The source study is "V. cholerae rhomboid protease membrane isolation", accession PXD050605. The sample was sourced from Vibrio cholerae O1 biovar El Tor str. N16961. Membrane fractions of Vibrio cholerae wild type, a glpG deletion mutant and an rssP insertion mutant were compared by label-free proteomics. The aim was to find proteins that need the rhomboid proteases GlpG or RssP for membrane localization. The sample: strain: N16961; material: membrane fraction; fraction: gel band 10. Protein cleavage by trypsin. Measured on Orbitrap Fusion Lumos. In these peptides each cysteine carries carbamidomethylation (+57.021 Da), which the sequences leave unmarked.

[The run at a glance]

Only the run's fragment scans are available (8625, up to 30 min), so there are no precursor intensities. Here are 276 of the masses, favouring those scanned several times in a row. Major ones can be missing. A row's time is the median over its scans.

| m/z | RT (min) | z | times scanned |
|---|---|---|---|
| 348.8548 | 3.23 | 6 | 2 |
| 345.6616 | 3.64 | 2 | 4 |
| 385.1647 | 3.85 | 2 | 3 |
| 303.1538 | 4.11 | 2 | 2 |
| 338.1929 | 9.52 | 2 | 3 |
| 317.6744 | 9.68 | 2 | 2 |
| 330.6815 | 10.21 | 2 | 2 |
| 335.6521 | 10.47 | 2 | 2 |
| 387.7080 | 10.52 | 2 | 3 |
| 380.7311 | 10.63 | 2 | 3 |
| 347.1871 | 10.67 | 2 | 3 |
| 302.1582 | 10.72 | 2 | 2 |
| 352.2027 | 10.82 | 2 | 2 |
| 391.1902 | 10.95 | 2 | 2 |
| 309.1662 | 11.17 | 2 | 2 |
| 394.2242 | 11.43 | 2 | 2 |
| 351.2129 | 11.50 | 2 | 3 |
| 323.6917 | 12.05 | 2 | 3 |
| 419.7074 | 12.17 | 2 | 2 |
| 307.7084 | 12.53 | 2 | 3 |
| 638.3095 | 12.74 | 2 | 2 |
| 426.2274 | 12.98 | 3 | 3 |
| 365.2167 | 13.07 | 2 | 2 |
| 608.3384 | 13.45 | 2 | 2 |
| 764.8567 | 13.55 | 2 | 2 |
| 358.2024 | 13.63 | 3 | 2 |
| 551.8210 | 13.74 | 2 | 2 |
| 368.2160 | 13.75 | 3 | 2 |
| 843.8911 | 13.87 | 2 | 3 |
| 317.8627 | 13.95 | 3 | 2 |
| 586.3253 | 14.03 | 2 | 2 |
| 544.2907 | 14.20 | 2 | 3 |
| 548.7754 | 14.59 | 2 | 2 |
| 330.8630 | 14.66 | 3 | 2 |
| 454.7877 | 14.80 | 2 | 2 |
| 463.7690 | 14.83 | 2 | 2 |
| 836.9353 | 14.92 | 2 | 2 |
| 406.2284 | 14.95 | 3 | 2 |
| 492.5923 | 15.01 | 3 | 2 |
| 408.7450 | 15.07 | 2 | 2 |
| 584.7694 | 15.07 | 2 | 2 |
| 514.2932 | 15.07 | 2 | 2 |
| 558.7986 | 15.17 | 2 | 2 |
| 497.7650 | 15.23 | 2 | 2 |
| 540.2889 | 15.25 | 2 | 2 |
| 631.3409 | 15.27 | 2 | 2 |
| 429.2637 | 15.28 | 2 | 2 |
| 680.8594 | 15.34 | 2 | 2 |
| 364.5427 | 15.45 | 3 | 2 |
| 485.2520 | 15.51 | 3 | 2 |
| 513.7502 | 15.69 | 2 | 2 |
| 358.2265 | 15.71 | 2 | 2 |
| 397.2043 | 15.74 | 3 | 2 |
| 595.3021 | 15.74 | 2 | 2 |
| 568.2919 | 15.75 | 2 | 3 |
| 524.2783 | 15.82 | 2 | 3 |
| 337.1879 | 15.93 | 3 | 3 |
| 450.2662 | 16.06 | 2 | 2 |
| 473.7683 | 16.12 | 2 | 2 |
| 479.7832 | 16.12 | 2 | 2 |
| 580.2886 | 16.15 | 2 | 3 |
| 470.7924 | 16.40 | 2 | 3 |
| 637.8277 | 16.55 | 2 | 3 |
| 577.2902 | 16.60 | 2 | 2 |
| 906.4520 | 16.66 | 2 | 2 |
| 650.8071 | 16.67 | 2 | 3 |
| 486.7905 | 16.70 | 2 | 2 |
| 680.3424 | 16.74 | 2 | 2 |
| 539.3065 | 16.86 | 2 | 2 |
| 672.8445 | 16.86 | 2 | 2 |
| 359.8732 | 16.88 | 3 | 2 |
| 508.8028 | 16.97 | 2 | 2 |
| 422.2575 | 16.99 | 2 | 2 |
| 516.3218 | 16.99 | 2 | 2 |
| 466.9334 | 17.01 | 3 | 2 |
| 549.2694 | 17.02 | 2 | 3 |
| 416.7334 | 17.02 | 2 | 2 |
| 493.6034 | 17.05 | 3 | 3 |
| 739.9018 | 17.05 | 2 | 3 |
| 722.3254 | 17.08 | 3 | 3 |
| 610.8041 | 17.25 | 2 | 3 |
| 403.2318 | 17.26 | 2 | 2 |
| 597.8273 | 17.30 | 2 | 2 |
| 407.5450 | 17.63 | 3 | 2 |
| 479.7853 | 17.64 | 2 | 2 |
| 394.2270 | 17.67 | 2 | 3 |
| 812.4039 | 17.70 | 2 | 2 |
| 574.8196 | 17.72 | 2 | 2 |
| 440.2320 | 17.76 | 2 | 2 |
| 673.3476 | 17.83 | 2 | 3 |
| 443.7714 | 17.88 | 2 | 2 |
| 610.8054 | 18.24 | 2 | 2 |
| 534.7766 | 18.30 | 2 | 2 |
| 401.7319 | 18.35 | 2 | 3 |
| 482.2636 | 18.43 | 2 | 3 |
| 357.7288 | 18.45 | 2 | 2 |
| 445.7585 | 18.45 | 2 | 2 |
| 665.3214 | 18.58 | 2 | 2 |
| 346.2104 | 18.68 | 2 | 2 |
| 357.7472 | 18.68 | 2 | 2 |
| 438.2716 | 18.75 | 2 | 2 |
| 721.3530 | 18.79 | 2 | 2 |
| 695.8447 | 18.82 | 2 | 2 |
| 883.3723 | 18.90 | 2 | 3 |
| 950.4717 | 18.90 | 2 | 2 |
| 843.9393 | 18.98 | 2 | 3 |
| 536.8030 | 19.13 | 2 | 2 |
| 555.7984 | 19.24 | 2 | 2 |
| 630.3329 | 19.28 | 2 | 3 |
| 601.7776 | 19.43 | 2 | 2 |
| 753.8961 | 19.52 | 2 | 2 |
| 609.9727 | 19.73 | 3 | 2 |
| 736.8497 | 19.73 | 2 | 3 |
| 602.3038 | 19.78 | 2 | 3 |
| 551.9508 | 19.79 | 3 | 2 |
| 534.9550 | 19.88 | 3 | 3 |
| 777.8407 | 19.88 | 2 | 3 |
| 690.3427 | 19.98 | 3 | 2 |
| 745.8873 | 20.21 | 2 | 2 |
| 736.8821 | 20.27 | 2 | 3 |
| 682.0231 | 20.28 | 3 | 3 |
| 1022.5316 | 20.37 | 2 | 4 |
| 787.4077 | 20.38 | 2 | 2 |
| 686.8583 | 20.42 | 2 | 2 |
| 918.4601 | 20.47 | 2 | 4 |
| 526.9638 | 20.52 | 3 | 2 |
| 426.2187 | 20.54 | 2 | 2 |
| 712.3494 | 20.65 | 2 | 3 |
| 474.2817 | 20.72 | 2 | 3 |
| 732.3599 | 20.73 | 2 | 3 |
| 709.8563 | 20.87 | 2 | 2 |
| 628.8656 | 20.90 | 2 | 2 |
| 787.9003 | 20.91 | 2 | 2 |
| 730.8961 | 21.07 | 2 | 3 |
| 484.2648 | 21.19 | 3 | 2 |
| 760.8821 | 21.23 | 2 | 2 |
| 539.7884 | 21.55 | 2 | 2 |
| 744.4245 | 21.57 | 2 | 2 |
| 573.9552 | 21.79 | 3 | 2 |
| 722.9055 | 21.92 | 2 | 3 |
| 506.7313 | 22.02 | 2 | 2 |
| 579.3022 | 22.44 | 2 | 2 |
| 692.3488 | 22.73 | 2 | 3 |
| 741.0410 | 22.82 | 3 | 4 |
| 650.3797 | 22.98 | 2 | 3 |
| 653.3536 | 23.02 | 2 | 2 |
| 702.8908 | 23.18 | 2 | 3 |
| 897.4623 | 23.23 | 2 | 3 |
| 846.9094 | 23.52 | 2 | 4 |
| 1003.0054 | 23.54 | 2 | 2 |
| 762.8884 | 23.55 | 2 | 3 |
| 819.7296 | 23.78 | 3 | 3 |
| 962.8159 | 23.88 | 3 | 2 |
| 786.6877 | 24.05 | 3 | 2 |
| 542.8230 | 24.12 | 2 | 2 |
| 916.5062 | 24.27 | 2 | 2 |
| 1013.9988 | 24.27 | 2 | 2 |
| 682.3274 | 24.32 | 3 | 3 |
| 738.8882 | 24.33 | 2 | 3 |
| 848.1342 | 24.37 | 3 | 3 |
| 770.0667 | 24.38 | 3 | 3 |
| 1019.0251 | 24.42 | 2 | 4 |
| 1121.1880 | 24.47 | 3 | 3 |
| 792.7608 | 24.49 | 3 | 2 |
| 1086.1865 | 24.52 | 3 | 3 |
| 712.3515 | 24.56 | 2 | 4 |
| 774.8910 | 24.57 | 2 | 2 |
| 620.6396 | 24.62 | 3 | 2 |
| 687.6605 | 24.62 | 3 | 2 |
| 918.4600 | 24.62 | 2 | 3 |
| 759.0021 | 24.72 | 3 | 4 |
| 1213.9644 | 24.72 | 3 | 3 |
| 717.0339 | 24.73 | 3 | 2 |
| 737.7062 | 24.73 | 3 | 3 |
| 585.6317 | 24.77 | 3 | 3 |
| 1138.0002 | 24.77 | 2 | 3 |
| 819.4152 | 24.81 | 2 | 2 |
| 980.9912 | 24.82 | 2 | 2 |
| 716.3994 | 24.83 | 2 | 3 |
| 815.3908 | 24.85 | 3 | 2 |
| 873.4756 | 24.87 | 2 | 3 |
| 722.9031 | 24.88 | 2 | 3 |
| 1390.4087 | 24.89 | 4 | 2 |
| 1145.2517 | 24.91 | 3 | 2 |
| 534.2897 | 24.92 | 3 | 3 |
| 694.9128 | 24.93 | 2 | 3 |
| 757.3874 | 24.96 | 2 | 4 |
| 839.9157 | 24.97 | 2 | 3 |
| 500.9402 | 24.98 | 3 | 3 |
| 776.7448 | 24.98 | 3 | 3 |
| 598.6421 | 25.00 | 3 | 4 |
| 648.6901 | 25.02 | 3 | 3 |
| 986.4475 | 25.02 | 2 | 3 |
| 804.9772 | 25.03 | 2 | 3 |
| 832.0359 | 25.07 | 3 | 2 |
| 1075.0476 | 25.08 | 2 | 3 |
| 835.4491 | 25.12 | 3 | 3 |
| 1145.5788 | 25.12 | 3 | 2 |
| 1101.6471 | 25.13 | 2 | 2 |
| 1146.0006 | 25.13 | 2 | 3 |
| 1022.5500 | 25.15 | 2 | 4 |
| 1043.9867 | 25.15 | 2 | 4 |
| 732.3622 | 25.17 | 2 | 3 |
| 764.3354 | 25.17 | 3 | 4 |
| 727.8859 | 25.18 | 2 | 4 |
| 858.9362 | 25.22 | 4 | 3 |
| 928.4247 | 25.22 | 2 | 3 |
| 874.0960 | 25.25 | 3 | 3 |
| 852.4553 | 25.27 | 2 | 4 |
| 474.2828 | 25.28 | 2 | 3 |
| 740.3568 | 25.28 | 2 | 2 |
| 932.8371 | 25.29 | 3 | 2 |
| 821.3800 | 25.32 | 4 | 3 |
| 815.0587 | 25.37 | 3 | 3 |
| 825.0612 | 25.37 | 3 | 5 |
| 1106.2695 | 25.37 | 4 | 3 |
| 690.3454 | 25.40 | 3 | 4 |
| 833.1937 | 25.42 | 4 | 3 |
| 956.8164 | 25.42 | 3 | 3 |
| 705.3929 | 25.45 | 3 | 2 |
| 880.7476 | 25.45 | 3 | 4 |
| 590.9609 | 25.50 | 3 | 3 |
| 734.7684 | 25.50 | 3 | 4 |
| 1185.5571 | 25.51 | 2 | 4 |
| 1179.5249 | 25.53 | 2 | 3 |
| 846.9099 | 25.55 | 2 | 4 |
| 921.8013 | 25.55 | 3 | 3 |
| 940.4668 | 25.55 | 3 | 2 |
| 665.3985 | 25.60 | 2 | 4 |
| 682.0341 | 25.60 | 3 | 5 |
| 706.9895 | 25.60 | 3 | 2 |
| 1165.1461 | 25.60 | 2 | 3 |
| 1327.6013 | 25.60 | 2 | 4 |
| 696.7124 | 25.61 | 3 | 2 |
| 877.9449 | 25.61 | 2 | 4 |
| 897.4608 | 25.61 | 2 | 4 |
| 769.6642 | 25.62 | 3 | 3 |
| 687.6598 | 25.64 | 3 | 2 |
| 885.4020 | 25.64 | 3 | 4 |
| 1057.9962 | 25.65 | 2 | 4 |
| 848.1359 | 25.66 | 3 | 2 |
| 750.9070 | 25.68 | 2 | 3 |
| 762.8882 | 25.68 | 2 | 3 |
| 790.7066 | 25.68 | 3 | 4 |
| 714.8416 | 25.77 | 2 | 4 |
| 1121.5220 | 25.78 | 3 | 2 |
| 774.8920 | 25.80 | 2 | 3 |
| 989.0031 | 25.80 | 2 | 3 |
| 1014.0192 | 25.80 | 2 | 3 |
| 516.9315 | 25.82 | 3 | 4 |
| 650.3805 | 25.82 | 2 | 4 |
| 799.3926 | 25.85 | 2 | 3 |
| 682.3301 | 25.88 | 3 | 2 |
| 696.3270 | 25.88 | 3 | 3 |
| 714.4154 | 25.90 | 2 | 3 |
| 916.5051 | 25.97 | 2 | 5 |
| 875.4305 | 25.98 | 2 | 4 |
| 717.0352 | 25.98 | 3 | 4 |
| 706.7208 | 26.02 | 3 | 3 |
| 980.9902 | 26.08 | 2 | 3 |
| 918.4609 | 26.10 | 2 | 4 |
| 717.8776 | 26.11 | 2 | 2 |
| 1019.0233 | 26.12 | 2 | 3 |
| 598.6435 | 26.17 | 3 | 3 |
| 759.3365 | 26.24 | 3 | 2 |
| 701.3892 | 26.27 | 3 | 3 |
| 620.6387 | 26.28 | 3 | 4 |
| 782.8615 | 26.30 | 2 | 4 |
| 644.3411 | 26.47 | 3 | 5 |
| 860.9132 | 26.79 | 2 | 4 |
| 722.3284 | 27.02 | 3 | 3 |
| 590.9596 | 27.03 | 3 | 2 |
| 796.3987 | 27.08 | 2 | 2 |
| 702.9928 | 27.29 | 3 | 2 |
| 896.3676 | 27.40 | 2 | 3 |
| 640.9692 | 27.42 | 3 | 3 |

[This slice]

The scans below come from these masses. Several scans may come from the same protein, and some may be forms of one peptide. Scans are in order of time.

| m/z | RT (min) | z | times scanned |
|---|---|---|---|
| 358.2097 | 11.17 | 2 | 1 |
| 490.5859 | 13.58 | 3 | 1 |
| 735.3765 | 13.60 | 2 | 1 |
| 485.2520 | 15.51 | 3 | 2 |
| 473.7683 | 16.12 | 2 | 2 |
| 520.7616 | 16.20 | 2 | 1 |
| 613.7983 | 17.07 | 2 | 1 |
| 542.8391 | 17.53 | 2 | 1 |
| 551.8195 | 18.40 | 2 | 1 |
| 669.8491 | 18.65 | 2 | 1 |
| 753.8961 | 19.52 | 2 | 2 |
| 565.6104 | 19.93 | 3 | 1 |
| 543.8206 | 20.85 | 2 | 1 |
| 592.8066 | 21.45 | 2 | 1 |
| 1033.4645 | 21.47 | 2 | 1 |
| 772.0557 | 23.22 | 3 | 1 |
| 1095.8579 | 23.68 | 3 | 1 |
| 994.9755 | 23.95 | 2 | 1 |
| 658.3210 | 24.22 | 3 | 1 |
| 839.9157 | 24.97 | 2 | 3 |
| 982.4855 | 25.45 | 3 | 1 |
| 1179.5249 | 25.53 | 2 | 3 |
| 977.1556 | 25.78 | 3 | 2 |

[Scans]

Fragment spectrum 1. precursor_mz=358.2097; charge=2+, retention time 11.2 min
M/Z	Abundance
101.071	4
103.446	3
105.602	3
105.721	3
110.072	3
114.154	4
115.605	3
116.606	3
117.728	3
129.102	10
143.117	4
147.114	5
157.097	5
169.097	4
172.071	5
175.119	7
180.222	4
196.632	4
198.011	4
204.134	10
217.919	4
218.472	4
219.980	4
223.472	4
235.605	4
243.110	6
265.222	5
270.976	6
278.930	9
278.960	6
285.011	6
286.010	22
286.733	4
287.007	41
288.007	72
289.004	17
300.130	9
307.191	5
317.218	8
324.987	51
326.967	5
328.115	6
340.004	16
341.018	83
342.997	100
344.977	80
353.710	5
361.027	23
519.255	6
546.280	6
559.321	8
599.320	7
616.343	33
Peak identities:
147.114 → y1
204.134 → y2
317.218 → y3
559.321 → y5
616.343 → y6
157.097 → b2
599.320 → y6-NH3
129.102 → a2
101.071 → imm(Q)
Best hit: VGNQLGK, fairly confident, 90%

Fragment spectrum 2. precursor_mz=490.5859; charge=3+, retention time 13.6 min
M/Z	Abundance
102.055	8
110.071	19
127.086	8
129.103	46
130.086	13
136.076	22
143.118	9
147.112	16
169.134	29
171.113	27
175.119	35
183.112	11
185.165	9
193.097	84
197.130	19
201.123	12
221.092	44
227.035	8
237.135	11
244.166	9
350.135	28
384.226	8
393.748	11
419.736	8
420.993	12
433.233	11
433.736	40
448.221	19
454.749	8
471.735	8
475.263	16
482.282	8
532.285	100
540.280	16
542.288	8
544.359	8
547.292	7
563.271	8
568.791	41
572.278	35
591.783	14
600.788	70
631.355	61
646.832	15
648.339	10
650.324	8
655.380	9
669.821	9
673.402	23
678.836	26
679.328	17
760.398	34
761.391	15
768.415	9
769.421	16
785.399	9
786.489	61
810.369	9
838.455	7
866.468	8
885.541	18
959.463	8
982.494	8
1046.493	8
Peak identities:
147.112 → y1
448.221 → y4
547.292 → y5
648.339 → y6
785.399 → y7
959.463 → y9
1046.493 → y10
572.278 → y11(2+)
600.788 → y12(2+)
650.324 → y13(2+)
678.836 → y14(2+)
171.113 → b2
540.280 → b12(2+)
129.103 → y1-H2O
130.086 → y1-NH3
384.226 → y4-CH4SO
982.494 → y10-CH4SO
563.271 → y11-H2O(2+)
568.791 → y12-CH4SO(2+)
591.783 → y12-H2O(2+)
646.832 → y14-CH4SO(2+)
143.118 → a2
110.071 → imm(H)
Best hit: IGVGPSSSHTVGPM(+15.99)K, confident, 99%

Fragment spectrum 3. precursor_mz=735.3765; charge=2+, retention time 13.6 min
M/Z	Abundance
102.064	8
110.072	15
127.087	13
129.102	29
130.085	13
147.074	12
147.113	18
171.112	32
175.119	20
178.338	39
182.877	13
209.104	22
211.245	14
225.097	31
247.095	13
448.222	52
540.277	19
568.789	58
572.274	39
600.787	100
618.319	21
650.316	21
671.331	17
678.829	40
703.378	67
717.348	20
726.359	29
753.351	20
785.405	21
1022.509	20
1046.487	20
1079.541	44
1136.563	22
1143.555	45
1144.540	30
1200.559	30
Same neutral mass as scan 2, at another charge and at about the same time. Recurring here: scan 2's y1, y4, y7, y10, y11(2+), y12(2+), y13(2+) and y14(2+).
Peak identities:
147.113 → y1
448.222 → y4
785.405 → y7
1046.487 → y10
1143.555 → y11
572.274 → y11(2+)
1200.559 → y12
600.787 → y12(2+)
650.316 → y13(2+)
678.829 → y14(2+)
171.112 → b2
1022.509 → b11
1079.541 → b12
540.277 → b12(2+)
129.102 → y1-H2O
130.085 → y1-NH3
1136.563 → y12-CH4SO
568.789 → y12-CH4SO(2+)
618.319 → y13-CH4SO(2+)
703.378 → p-CH4SO(2+)
726.359 → p-H2O(2+)
225.097 → internal-SH
110.072 → imm(H)
Best hit: IGVGPSSSHTVGPM(+15.99)K, confident, 99%

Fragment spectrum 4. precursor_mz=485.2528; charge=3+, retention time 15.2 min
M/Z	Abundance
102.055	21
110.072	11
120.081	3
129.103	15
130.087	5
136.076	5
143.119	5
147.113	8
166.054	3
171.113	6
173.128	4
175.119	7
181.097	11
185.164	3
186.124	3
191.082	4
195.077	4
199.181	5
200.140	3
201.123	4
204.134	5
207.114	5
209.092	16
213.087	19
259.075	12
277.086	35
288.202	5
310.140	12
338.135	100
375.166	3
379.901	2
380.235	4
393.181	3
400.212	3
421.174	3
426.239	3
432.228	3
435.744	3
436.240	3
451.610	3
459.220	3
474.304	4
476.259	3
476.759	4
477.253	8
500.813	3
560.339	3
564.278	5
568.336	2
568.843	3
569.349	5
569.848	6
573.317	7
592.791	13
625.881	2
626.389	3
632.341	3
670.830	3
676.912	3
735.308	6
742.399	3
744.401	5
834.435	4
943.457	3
Relative to scan 2, the neutral mass is about 16.00 Da lighter. The peaks in common include scan 2's b2 and y1. Shifted by that mass, divided by the ion's charge: that scan's y4 to 432.228, y6 to 632.341, y9 to 943.457, y11(2+) to 564.278, y12(2+) to 592.791.
Peak identities:
147.113 → y1
432.228 → y4
632.341 → y6
943.457 → y9
564.278 → y11(2+)
592.791 → y12(2+)
670.830 → y14(2+)
171.113 → b2
129.103 → y1-H2O
130.087 → y1-NH3
143.119 → a2
110.072 → imm(H)
Best hit: IGVGPSSSHTVGPMK, fairly confident, 90%

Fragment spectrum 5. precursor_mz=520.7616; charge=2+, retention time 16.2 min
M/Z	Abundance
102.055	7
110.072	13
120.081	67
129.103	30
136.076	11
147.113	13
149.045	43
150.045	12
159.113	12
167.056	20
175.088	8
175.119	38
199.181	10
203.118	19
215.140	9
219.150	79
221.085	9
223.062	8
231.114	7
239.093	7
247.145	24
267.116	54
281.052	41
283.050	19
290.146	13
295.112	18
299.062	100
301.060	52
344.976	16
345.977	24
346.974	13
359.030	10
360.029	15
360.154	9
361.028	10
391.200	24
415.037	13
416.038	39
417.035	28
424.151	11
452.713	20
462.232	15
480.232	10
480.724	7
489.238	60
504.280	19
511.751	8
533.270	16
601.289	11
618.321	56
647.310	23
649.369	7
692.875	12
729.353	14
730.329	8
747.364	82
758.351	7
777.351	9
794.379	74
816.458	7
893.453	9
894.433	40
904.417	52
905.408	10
Peak identities:
147.113 → y1
462.232 → y4
533.270 → y5
647.310 → y6
794.379 → y7
893.453 → y8
247.145 → b2
129.103 → y1-H2O
777.351 → y7-NH3
219.150 → a2
120.081 → imm(F)
Best hit: FVFNASNNK, confident, 99%
Probably co-isolated: M(+15.99)FENLTDR (2+, m/z 521.24): y1 175.119, y2 290.146, b2 295.112, y4 504.280, y5 618.321, y6 747.364, y7 894.433

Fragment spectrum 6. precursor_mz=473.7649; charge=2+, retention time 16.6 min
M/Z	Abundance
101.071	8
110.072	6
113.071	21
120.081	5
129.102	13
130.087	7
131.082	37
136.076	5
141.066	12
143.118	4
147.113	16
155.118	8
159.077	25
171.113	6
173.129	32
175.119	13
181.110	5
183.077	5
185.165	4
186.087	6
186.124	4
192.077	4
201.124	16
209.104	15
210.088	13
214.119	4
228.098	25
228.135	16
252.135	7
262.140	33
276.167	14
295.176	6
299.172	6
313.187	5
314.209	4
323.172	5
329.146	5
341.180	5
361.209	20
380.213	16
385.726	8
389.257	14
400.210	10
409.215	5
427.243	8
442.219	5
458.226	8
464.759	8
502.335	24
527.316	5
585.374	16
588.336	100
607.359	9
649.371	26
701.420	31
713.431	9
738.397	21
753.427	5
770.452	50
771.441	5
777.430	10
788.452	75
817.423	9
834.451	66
Peak identities:
147.113 → y1
262.140 → y2
361.209 → y3
588.336 → y5
701.420 → y6
788.452 → y7
159.077 → b2
129.102 → y1-H2O
130.087 → y1-NH3
458.226 → y4-NH3
385.726 → y7-H2O(2+)
141.066 → b2-H2O
228.098 → b3-H2O
341.180 → b4-H2O
131.082 → a2
464.759 → p-H2O(2+)
173.129 → internal-SL-CO
186.124 → internal-NV-CO
201.124 → internal-SL
214.119 → internal-NV
228.135 → internal-LN
314.209 → internal-SLL
329.146 → internal-NVD
Best hit: GTSLLNVDK, confident, 99%
Probably co-isolated: IGQM(+15.99)LLTR (2+, m/z 474.27): b2 171.113, y1 175.119, y2 276.167, b3 299.172, y4 502.335, y5 649.371, y6 777.430, y7 834.451

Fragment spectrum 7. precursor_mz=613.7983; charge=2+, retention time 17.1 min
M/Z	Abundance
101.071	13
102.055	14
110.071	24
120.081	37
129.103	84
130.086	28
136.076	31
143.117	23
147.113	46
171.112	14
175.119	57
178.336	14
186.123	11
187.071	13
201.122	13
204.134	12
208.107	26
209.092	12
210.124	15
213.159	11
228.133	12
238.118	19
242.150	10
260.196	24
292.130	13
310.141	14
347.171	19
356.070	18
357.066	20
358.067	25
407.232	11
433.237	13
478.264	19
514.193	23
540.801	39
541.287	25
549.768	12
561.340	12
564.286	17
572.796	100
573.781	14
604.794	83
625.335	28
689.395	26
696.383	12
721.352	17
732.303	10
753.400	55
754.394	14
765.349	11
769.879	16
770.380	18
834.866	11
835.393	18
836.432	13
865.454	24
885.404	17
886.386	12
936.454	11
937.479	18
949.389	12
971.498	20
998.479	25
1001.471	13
Peak identities:
147.113 → y1
260.196 → y2
407.232 → y3
478.264 → y4
625.335 → y5
696.383 → y6
753.400 → y7
1001.471 → y9
549.768 → y10(2+)
129.103 → y1-H2O
130.086 → y1-NH3
561.340 → y5-CH4SO
689.395 → y7-CH4SO
836.432 → y8-CH4SO
937.479 → y9-CH4SO
208.107 → b2-H2O
209.092 → b2-NH3
310.141 → b3-NH3
514.193 → b5-NH3
732.303 → b7-NH3
949.389 → b9-H2O
101.071 → a1
604.794 → p-H2O(2+)
347.171 → internal-GAFA
120.081 → imm(F)
Best hit: QPTM(+15.99)GAFAM(+15.99)IK, confident, 99%

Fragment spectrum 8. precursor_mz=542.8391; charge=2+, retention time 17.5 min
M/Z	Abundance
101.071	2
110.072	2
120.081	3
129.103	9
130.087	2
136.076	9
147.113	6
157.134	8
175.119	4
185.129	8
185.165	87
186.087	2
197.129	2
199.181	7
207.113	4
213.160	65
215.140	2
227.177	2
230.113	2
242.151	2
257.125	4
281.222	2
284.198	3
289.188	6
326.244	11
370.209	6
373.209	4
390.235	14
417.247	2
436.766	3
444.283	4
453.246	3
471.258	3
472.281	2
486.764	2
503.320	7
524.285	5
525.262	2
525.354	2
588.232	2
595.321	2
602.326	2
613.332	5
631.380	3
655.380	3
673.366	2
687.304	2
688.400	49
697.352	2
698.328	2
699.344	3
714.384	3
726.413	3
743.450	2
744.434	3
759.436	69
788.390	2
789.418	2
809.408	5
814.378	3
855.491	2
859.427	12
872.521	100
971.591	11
Peak identities:
147.113 → y1
289.188 → y3
390.235 → y4
503.320 → y5
631.380 → y6
688.400 → y7
759.436 → y8
872.521 → y9
436.766 → y9(2+)
971.591 → y10
213.160 → b2
326.244 → b3
129.103 → y1-H2O
130.087 → y1-NH3
373.209 → y4-NH3
855.491 → y9-NH3
185.165 → a2
157.134 → internal-IA-CO
185.129 → internal-IA
186.087 → internal-GQ
197.129 → internal-IT-H2O
215.140 → internal-IT
242.151 → internal-QI
257.125 → internal-AGQ
284.198 → internal-VIA
370.209 → internal-IAGQ
101.071 → imm(Q)
Best hit: IVIAGQITAAK, confident, 99%

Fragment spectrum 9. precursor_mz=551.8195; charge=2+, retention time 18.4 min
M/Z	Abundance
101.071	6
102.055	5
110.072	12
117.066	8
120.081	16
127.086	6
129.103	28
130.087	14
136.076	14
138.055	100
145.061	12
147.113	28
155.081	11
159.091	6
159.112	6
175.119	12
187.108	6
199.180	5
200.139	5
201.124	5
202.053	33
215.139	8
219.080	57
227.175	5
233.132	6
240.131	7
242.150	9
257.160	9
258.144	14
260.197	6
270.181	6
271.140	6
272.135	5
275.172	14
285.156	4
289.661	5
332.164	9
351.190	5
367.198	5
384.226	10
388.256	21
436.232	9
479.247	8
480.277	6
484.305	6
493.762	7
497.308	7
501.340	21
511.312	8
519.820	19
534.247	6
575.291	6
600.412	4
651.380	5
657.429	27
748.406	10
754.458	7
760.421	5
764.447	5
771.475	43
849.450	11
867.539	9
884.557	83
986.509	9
Peak identities:
147.113 → y1
275.172 → y2
388.256 → y3
501.340 → y4
600.412 → y5
657.429 → y6
771.475 → y7
884.557 → y8
219.080 → b2
332.164 → b3
129.103 → y1-H2O
130.087 → y1-NH3
257.160 → y2-H2O
258.144 → y2-NH3
867.539 → y8-NH3
155.081 → b2-CH4SO
651.380 → b7-CH4SO
519.820 → p-CH4SO(2+)
199.180 → internal-LL-CO
227.175 → internal-LL
242.150 → internal-LQ
270.181 → internal-GVL
271.140 → internal-NGV
285.156 → internal-LNG
384.226 → internal-LNGV
101.071 → imm(Q)
Best hit: AM(+15.99)LNGVLLQK, confident, 99%

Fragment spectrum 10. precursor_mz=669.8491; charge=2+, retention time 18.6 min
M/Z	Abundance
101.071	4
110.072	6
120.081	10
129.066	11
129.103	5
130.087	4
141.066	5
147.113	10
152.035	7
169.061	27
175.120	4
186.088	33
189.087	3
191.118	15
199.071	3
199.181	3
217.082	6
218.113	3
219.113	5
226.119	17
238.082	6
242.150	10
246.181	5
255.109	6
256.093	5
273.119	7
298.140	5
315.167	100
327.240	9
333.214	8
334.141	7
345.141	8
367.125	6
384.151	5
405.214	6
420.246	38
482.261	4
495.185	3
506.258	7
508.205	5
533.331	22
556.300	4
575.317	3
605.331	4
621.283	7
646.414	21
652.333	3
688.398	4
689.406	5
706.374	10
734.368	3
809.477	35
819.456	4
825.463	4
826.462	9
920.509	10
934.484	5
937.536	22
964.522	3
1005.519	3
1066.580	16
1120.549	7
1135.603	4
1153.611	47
Peak identities:
147.113 → y1
246.181 → y2
333.214 → y3
420.246 → y4
533.331 → y5
646.414 → y6
809.477 → y7
937.536 → y8
1066.580 → y9
1153.611 → y10
186.088 → b2
273.119 → b3
129.103 → y1-H2O
130.087 → y1-NH3
920.509 → y8-NH3
1135.603 → y10-H2O
169.061 → b2-NH3
255.109 → b3-H2O
256.093 → b3-NH3
384.151 → b4-H2O
189.087 → internal-SE-CO
199.071 → internal-SE-H2O
217.082 → internal-SE
345.141 → internal-QSE
405.214 → internal-QYL
508.205 → internal-SEQY
101.071 → imm(Q)
Best hit: GQSEQYLISSVK, confident, 99%
Probably co-isolated: AFDADITVTSNGK (2+, m/z 669.83): b2 219.113, b3 334.141, y5 506.258, y7 706.374, y8 819.456, y9 934.484, y10 1005.519, y11 1120.549

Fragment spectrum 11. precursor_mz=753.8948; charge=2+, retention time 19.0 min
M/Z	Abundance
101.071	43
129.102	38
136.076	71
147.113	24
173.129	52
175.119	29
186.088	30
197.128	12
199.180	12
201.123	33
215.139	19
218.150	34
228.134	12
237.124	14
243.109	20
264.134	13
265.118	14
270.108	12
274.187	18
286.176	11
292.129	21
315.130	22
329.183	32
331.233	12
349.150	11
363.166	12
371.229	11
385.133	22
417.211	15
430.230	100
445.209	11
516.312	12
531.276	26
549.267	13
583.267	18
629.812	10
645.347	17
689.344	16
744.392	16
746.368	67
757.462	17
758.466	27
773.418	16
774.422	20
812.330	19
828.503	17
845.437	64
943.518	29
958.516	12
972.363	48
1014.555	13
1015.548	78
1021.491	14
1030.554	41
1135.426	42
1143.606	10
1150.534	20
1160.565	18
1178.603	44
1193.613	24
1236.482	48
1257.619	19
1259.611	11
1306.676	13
Peak identities:
147.113 → y1
218.150 → y2
430.230 → y4
531.276 → y5
689.344 → y7
746.368 → y8
845.437 → y9
958.516 → y10
1015.548 → y11
1178.603 → y12
1306.676 → y13
201.123 → b2
329.183 → b3
549.267 → b5
129.102 → y1-H2O
744.392 → b7-NH3
173.129 → a2
264.134 → internal-QY-CO
292.129 → internal-QY
349.150 → internal-QYG
101.071 → imm(Q)
136.076 → imm(Y)
Best hit: SLQYGIVGSATPDAK, confident, 99%

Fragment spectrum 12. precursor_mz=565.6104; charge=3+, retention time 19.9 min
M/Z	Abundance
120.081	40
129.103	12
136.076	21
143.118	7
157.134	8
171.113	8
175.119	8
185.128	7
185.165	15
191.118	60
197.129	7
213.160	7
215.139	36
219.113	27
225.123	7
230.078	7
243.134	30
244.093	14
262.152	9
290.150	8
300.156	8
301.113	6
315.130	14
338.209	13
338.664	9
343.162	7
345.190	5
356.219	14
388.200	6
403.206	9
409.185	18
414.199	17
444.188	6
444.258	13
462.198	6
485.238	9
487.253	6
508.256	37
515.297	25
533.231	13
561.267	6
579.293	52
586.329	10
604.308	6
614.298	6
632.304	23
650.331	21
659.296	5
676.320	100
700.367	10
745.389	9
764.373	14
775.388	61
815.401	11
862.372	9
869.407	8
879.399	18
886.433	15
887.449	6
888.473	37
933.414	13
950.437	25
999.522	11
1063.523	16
Peak identities:
175.119 → y1
262.152 → y2
409.185 → y3
508.256 → y4
579.293 → y5
650.331 → y6
764.373 → y7
879.399 → y8
950.437 → y9
1063.523 → y10
219.113 → b2
290.150 → b3
462.198 → b5
533.231 → b6
632.304 → b7
745.389 → b8
345.190 → y3-CH4SO
444.258 → y4-CH4SO
515.297 → y5-CH4SO
586.329 → y6-CH4SO
815.401 → y8-CH4SO
862.372 → y8-NH3
886.433 → y9-CH4SO
933.414 → y9-NH3
999.522 → y10-CH4SO
444.188 → b5-H2O
614.298 → b7-H2O
191.118 → a2
604.308 → a7
143.118 → internal-AV-CO
157.134 → internal-IA-CO
171.113 → internal-AV
185.128 → internal-IA
185.165 → internal-VI-CO
213.160 → internal-VI
230.078 → internal-DN
244.093 → internal-AGD
300.156 → internal-IAD
301.113 → internal-ADN
315.130 → internal-AGDA
343.162 → internal-GDAV
414.199 → internal-IADN
120.081 → imm(F)
Best hit: AFAGDAVIADNAAVM(+15.99)SR, confident, 99%
Probably co-isolated: ELLVCLNNR (2+, m/z 565.80): b2 243.134, b3 356.219, y3 403.206, y5 676.320, y6 775.388, y7 888.473

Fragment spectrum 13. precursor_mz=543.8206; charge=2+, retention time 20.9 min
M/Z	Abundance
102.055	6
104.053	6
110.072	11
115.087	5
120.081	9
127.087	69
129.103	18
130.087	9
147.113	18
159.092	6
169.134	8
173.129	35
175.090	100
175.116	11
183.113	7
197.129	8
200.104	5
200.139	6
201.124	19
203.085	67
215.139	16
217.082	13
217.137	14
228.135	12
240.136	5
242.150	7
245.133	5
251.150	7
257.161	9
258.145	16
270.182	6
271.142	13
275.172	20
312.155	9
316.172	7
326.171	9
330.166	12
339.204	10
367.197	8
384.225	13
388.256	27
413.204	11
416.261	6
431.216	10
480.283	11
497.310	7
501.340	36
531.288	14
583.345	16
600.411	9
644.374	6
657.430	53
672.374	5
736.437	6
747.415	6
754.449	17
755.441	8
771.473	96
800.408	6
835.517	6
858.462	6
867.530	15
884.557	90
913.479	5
Compared with scan 9, the neutral mass is about 16.00 Da lighter. Shared peaks include that scan's y1, y2, y3, y4, y5, y6, y7 and y8. Moved by the same mass: scan 9's b2 to 203.085, b3 to 316.172.
Peak identities:
147.113 → y1
275.172 → y2
388.256 → y3
501.340 → y4
600.411 → y5
657.430 → y6
771.473 → y7
884.557 → y8
203.085 → b2
316.172 → b3
129.103 → y1-H2O
130.087 → y1-NH3
257.161 → y2-H2O
258.145 → y2-NH3
754.449 → y7-NH3
867.530 → y8-NH3
175.090 → a2
200.139 → internal-LN-CO
217.137 → internal-ML-CO
228.135 → internal-LN
242.150 → internal-LQ
245.133 → internal-ML
270.182 → internal-GVL
271.142 → internal-NGV
384.225 → internal-LNGV
104.053 → imm(M)
Best hit: AMLNGVLLQK, confident, 99%

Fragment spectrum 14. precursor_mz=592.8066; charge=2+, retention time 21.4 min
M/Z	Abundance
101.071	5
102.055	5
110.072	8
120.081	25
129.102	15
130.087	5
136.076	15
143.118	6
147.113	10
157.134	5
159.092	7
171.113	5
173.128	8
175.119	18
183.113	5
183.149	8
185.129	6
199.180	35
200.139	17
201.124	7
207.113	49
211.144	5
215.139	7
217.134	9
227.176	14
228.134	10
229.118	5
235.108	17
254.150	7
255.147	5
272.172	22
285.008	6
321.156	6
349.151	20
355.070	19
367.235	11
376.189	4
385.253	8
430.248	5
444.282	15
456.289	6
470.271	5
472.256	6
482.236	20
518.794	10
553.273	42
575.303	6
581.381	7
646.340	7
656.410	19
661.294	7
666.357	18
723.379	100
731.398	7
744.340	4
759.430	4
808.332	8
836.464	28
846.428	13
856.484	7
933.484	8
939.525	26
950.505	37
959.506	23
Peak identities:
175.119 → y1
482.236 → y4
553.273 → y5
666.357 → y6
723.379 → y7
836.464 → y8
950.505 → y9
235.108 → b2
349.151 → b3
933.484 → y9-NH3
207.113 → a2
321.156 → a3
143.118 → internal-LG-CO
157.134 → internal-LA-CO
171.113 → internal-LG
185.129 → internal-LA
200.139 → internal-NL-CO
228.134 → internal-NL
120.081 → imm(F)
136.076 → imm(Y)
Best hit: SFNLGLAGSYR, confident, 99%

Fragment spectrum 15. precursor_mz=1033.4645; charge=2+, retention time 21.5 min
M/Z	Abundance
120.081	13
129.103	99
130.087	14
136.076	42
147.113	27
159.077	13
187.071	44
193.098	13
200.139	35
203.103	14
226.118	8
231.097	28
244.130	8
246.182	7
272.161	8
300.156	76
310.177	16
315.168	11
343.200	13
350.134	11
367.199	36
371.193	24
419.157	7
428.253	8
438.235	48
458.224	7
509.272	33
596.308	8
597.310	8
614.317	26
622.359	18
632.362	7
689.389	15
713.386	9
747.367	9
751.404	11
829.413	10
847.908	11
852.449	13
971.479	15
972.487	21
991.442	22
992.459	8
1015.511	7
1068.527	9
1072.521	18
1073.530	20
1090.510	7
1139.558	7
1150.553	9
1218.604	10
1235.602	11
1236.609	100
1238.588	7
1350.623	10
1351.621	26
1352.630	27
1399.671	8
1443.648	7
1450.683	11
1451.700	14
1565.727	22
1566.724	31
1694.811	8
Peak identities:
147.113 → y1
246.182 → y2
632.362 → y6
689.389 → y7
852.449 → y8
1068.527 → y10
1139.558 → y11
1236.609 → y12
1399.671 → y13
231.097 → b2
129.103 → y1-H2O
130.087 → y1-NH3
343.200 → y3-H2O
1218.604 → y12-H2O
203.103 → a2
272.161 → internal-GLT
350.134 → internal-FSD
120.081 → imm(F)
136.076 → imm(Y)
Best hit: TEFSDSYPASEYGGLTDVK, confident, 99%

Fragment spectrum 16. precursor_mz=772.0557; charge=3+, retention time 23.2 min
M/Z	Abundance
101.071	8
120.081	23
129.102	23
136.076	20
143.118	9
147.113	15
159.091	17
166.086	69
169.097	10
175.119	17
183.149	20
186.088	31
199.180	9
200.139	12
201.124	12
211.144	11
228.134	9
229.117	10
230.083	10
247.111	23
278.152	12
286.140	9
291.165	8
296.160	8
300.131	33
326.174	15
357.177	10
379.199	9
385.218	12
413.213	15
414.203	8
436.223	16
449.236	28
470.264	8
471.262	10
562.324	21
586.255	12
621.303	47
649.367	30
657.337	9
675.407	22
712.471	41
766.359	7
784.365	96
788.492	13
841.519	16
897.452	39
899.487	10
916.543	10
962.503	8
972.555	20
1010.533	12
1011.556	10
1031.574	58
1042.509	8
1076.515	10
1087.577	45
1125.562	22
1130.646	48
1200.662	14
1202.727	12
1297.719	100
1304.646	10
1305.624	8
Peak identities:
147.113 → y1
278.152 → y2
379.199 → y3
436.223 → y4
621.303 → y6
784.365 → y7
897.452 → y8
449.236 → y8(2+)
1010.533 → y9
1125.562 → y10
471.262 → b4
657.337 → b5
1076.515 → b10
129.102 → y1-H2O
766.359 → y7-H2O
1042.509 → y19-NH3(2+)
186.088 → internal-GAG
286.140 → internal-GLD
357.177 → internal-AGLD
101.071 → imm(Q)
120.081 → imm(F)
136.076 → imm(Y)
159.091 → imm(W)
Best hit: VNKEWSFGAGLDLIYGQGTMK, confident, 99%

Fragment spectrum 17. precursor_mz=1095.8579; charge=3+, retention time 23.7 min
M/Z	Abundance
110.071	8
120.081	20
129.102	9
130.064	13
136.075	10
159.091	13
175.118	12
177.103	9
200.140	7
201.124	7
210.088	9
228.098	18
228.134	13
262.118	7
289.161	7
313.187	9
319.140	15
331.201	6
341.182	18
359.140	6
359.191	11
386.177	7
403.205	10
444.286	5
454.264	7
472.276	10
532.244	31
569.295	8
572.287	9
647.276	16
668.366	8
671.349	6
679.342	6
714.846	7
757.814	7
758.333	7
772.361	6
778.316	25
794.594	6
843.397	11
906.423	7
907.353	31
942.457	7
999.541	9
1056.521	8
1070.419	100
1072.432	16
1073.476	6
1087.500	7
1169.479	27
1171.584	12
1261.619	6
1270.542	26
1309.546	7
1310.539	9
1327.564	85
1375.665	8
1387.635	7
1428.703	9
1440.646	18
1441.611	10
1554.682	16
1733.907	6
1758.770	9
Peak identities:
175.118 → y1
289.161 → y2
403.205 → y3
532.244 → y4
647.276 → y5
778.316 → y6
907.353 → y7
1070.419 → y8
1169.479 → y9
1270.542 → y10
1327.564 → y11
1440.646 → y12
1554.682 → y13
1758.770 → y15
359.191 → b4
472.276 → b5
999.541 → b10
1171.584 → b12
679.342 → b13(2+)
1428.703 → b14
714.846 → b14(2+)
386.177 → y3-NH3
1309.546 → y11-H2O
1310.539 → y11-NH3
228.098 → b3-H2O
341.182 → b4-H2O
454.264 → b5-H2O
569.295 → b6-NH3
668.366 → b7-NH3
200.140 → internal-KA
201.124 → internal-SL
228.134 → internal-LN
262.118 → internal-FN
319.140 → internal-GFN
120.081 → imm(F)
136.075 → imm(Y)
159.091 → imm(W)
Best hit: GTSLLNVDKADGWAVGFNLGTVYEMDENNR, confident, 99%

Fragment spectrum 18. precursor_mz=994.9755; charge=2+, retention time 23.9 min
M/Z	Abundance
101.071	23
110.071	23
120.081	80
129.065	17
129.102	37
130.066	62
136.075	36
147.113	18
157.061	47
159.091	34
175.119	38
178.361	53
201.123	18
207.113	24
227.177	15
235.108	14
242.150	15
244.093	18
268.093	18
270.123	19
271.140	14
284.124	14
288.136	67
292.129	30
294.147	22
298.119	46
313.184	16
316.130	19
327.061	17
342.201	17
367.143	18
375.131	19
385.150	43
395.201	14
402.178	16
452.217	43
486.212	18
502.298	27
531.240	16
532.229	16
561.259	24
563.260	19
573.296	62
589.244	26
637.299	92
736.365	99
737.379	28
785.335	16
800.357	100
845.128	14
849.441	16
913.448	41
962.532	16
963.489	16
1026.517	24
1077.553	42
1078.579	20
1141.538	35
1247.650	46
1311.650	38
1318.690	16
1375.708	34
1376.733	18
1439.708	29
Peak identities:
147.113 → y1
294.147 → y2
395.201 → y3
452.217 → y4
637.299 → y6
800.357 → y7
913.448 → y8
1026.517 → y9
1141.538 → y10
1311.650 → y12
1439.708 → y14
316.130 → b2
129.102 → y1-H2O
563.260 → y5-NH3
573.296 → y6-CH4SO
736.365 → y7-CH4SO
849.441 → y8-CH4SO
962.532 → y9-CH4SO
1077.553 → y10-CH4SO
1318.690 → y13-CH4SO
298.119 → b2-H2O
385.150 → b3-H2O
532.229 → b4-H2O
589.244 → b5-H2O
288.136 → a2
129.065 → internal-GA
207.113 → internal-SF-CO
227.177 → internal-LI
235.108 → internal-SF
242.150 → internal-AGL
292.129 → internal-SFG
342.201 → internal-LDL
101.071 → imm(Q)
120.081 → imm(F)
136.075 → imm(Y)
159.091 → imm(W)
Best hit: EWSFGAGLDLIYGQGTM(+15.99)K, confident, 99%

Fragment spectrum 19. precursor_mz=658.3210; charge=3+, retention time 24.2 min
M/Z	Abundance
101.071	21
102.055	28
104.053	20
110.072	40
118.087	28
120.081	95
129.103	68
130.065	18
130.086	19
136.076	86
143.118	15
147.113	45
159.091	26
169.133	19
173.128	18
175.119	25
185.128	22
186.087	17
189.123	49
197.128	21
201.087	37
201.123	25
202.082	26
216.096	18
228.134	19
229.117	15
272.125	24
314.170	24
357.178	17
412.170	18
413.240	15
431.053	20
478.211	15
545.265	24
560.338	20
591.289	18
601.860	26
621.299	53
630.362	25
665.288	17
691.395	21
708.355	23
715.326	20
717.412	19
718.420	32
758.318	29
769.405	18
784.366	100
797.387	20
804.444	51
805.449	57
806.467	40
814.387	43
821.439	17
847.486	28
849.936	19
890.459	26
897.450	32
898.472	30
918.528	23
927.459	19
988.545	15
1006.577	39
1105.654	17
Against scan 18, the neutral mass is about 16.00 Da lighter. The peaks in common include that scan's y1. Shifted by that mass: that scan's y6 to 621.299, y7 to 784.366, y8 to 897.450.
Peak identities:
147.113 → y1
621.299 → y6
784.366 → y7
897.450 → y8
129.103 → y1-H2O
130.086 → y1-NH3
102.055 → a1
186.087 → internal-GAG
357.178 → internal-AGLD
478.211 → internal-WSFG
101.071 → imm(Q)
104.053 → imm(M)
120.081 → imm(F)
136.076 → imm(Y)
159.091 → imm(W)
Best hit: EWSFGAGLDLIYGQGTMK, tentative, 60%

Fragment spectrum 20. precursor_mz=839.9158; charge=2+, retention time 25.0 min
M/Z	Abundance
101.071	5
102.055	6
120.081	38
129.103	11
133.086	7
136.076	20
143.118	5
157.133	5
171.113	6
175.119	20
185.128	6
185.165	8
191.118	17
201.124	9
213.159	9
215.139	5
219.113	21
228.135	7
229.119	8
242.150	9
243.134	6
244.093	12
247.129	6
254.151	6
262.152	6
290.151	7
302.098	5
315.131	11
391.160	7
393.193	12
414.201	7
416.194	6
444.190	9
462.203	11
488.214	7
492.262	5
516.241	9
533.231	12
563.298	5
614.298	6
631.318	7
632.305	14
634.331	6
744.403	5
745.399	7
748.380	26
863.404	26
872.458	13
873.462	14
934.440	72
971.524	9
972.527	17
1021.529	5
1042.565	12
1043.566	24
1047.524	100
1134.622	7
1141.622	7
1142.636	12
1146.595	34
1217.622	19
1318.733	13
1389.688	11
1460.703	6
Relative to scan 12, the neutral mass is about 15.99 Da lighter. The peaks in common include that scan's b2, b3, b5, b6, b7, b8, y1 and y2. Shifted by that mass: that scan's y3 to 393.193, y4 to 492.262, y5 to 563.298, y6 to 634.331, y7 to 748.380.
Peak identities:
175.119 → y1
262.152 → y2
393.193 → y3
492.262 → y4
563.298 → y5
634.331 → y6
748.380 → y7
863.404 → y8
934.440 → y9
1047.524 → y10
1146.595 → y11
1217.622 → y12
1389.688 → y14
1460.703 → y15
219.113 → b2
290.151 → b3
462.203 → b5
533.231 → b6
632.305 → b7
745.399 → b8
444.190 → b5-H2O
614.298 → b7-H2O
191.118 → a2
143.118 → internal-AV-CO
157.133 → internal-IA-CO
171.113 → internal-AV
185.128 → internal-IA
185.165 → internal-VI-CO
213.159 → internal-VI
242.150 → internal-AAV
244.093 → internal-AGD
315.131 → internal-AGDA
391.160 → internal-FAGD
414.201 → internal-IADN
120.081 → imm(F)
Best hit: AFAGDAVIADNAAVMSR, confident, 99%
Probably co-isolated: FSDGEVAVQINENVR (2+, m/z 838.92): y5 631.318, y6 744.403, y7 872.458, y8 971.524, y9 1042.565

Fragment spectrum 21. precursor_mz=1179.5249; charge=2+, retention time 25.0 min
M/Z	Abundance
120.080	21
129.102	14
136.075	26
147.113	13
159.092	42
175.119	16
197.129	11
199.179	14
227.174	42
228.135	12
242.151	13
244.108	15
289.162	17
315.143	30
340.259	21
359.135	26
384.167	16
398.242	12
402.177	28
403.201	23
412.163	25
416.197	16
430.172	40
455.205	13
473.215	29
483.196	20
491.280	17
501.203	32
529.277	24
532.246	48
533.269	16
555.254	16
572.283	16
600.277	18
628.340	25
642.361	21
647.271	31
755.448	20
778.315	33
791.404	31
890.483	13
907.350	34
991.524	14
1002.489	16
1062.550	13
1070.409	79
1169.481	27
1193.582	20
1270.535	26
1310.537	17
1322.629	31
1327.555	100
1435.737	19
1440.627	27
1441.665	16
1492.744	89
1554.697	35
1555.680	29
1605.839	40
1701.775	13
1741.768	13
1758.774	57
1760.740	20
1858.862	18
Relative to scan 17, the neutral mass is about 927.52 Da lighter. The peaks in common include that scan's y7, y8, y9, y10, y11, y12, y13 and y15.
Peak identities:
175.119 → y1
289.162 → y2
403.201 → y3
532.246 → y4
647.271 → y5
778.315 → y6
907.350 → y7
1070.409 → y8
1169.481 → y9
1270.535 → y10
1327.555 → y11
1440.627 → y12
1554.697 → y13
1701.775 → y14
1758.774 → y15
430.172 → b4
501.203 → b5
600.277 → b6
1310.537 → y11-NH3
1741.768 → y15-NH3
412.163 → b4-H2O
483.196 → b5-H2O
402.177 → a4
473.215 → a5
572.283 → a6
228.135 → internal-NL
244.108 → internal-GW
315.143 → internal-GWA
359.135 → internal-DGW
120.080 → imm(F)
136.075 → imm(Y)
159.092 → imm(W)
Best hit: ADGWAVGFNLGTVYEMDENNR, confident, 99%

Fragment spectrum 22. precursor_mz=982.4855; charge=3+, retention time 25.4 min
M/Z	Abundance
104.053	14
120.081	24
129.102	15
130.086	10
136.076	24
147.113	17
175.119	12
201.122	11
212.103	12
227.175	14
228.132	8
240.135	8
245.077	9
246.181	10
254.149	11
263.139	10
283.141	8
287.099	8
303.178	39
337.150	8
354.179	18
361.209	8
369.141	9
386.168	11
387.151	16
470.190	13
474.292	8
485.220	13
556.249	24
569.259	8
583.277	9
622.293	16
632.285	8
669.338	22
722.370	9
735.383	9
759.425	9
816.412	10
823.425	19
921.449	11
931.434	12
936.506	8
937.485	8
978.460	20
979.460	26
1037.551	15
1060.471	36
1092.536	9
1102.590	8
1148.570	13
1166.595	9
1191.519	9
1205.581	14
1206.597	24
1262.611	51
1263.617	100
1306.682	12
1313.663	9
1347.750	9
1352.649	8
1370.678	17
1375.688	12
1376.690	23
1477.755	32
Peak identities:
147.113 → y1
246.181 → y2
361.209 → y3
474.292 → y4
722.370 → y6
823.425 → y7
936.506 → y8
1037.551 → y9
1166.595 → y10
1313.663 → y11
1370.678 → y12
212.103 → b2
283.141 → b3
354.179 → b4
485.220 → b5
556.249 → b6
669.338 → b7
816.412 → b8
931.434 → b9
1060.471 → b10
1191.519 → b11
129.102 → y1-H2O
130.086 → y1-NH3
759.425 → y7-CH4SO
1306.682 → y12-CH4SO
337.150 → b4-NH3
240.135 → internal-PAA
104.053 → imm(M)
120.081 → imm(F)
Best hit: NPAAMALFDEMALSLGFETITTM(+15.99)IDVK, confident, 99%
Probably co-isolated: VNGDVTIGGGLGGEIGFDAGR (2+, m/z 980.99): y1 175.119, y3 303.178, b4 386.168, y6 622.293, y7 735.383, y10 978.460, y12 1148.570, y14 1262.611, y15 1375.688

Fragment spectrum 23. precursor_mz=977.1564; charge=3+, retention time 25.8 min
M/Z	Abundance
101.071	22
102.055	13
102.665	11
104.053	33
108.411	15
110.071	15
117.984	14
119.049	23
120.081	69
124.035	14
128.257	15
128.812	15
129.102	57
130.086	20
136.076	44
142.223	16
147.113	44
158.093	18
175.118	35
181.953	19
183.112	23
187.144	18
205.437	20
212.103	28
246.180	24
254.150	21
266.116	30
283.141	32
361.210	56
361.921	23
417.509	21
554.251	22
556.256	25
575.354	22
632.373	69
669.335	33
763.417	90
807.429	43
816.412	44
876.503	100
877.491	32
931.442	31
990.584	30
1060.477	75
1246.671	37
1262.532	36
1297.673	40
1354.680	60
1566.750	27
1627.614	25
Against scan 22, the neutral mass is about 15.99 Da lighter. The peaks in common include scan 22's b6, b7, b8, b9, b10, y1, y2 and y3. Shifted by that mass: scan 22's y7 to 807.429, y11 to 1297.673, y12 to 1354.680.
Peak identities:
147.113 → y1
246.180 → y2
361.210 → y3
807.429 → y7
1297.673 → y11
1354.680 → y12
212.103 → b2
283.141 → b3
556.256 → b6
669.335 → b7
816.412 → b8
931.442 → b9
1060.477 → b10
1262.532 → b12
129.102 → y1-H2O
130.086 → y1-NH3
266.116 → b3-NH3
102.055 → imm(E)
104.053 → imm(M)
120.081 → imm(F)
Best hit: NPAAMALFDEMALSLGFETITTMIDVK, fairly confident, 90%
Probably co-isolated: LLNGSFGEASFQIGSSSGEAIIMGLTSVR (3+, m/z 976.83): y1 175.118, y5 575.354, y6 632.373, y7 763.417, y8 876.503

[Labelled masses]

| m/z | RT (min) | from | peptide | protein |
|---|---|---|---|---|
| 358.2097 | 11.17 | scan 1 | VGNQLGK | N-acetylglucosamine repressor (Q9KTB0) |
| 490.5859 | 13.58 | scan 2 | IGVGPSSSHTVGPM(+15.99)K | L-serine dehydratase (Q9KSF6) |
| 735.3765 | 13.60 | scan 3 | IGVGPSSSHTVGPM(+15.99)K | L-serine dehydratase (Q9KSF6) |
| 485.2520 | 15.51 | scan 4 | IGVGPSSSHTVGPMK | L-serine dehydratase (Q9KSF6) |
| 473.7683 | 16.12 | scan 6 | GTSLLNVDK | Long-chain fatty acid transport protein (Q9KT62) |
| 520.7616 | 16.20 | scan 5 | FVFNASNNK | hlyA |
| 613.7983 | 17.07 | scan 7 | QPTM(+15.99)GAFAM(+15.99)IK | N-acetylglucosamine repressor (Q9KTB0) |
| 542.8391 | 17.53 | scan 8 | IVIAGQITAAK | N-acetylglucosamine repressor (Q9KTB0) |
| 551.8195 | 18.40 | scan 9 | AM(+15.99)LNGVLLQK | N-acetylglucosamine repressor (Q9KTB0) |
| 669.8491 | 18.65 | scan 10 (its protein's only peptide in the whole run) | GQSEQYLISSVK | Cytochrome c554 (Q9KPX1) (rests on one peptide) |
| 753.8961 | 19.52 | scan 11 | SLQYGIVGSATPDAK | hlyA |
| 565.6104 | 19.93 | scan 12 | AFAGDAVIADNAAVM(+15.99)SR | Long-chain fatty acid transport protein (Q9KT62) |
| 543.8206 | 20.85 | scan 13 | AMLNGVLLQK | N-acetylglucosamine repressor (Q9KTB0) |
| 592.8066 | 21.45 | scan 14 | SFNLGLAGSYR | Long-chain fatty acid transport protein (Q9KT62) |
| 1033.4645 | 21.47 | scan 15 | TEFSDSYPASEYGGLTDVK | Long-chain fatty acid transport protein (Q9KT62) |
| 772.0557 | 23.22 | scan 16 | VNKEWSFGAGLDLIYGQGTMK | Long-chain fatty acid transport protein (Q9KT62) |
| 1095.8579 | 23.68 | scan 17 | GTSLLNVDKADGWAVGFNLGTVYEMDENNR | Long-chain fatty acid transport protein (Q9KT62) |
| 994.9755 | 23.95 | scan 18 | EWSFGAGLDLIYGQGTM(+15.99)K | Long-chain fatty acid transport protein (Q9KT62) |
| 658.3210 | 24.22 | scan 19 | EWSFGAGLDLIYGQGTMK (uncertain) | Long-chain fatty acid transport protein (Q9KT62), if the peptide is right |
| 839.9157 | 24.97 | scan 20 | AFAGDAVIADNAAVMSR | Long-chain fatty acid transport protein (Q9KT62) |
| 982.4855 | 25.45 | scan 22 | NPAAMALFDEMALSLGFETITTM(+15.99)IDVK | Long-chain fatty acid transport protein (Q9KT62) |
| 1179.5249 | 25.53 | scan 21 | ADGWAVGFNLGTVYEMDENNR | Long-chain fatty acid transport protein (Q9KT62) |
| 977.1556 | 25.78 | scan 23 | NPAAMALFDEMALSLGFETITTMIDVK | Long-chain fatty acid transport protein (Q9KT62) |

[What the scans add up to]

- Scans 1, 7, 8, 9 and 13: 4 peptides of N-acetylglucosamine repressor (VC_0993, Q9KTB0). These scans cover residues 316-322, 336-346, 379-389 and 391-400 of its 404 residues.
- Scans 5 and 11: 2 peptides of Hemolysin (hlyA, P09545). These scans cover residues 216-230 and 281-289 of its 741 residues.
- Scans 6, 12, 14, 15, 16, 17, 18, 20, 21, 22 and 23: 9 peptides of Long-chain fatty acid transport protein (VC_1043, Q9KT62). These scans cover residues 41-84, 137-187 and 211-240 of its 428 residues. Scan 19 may belong here too.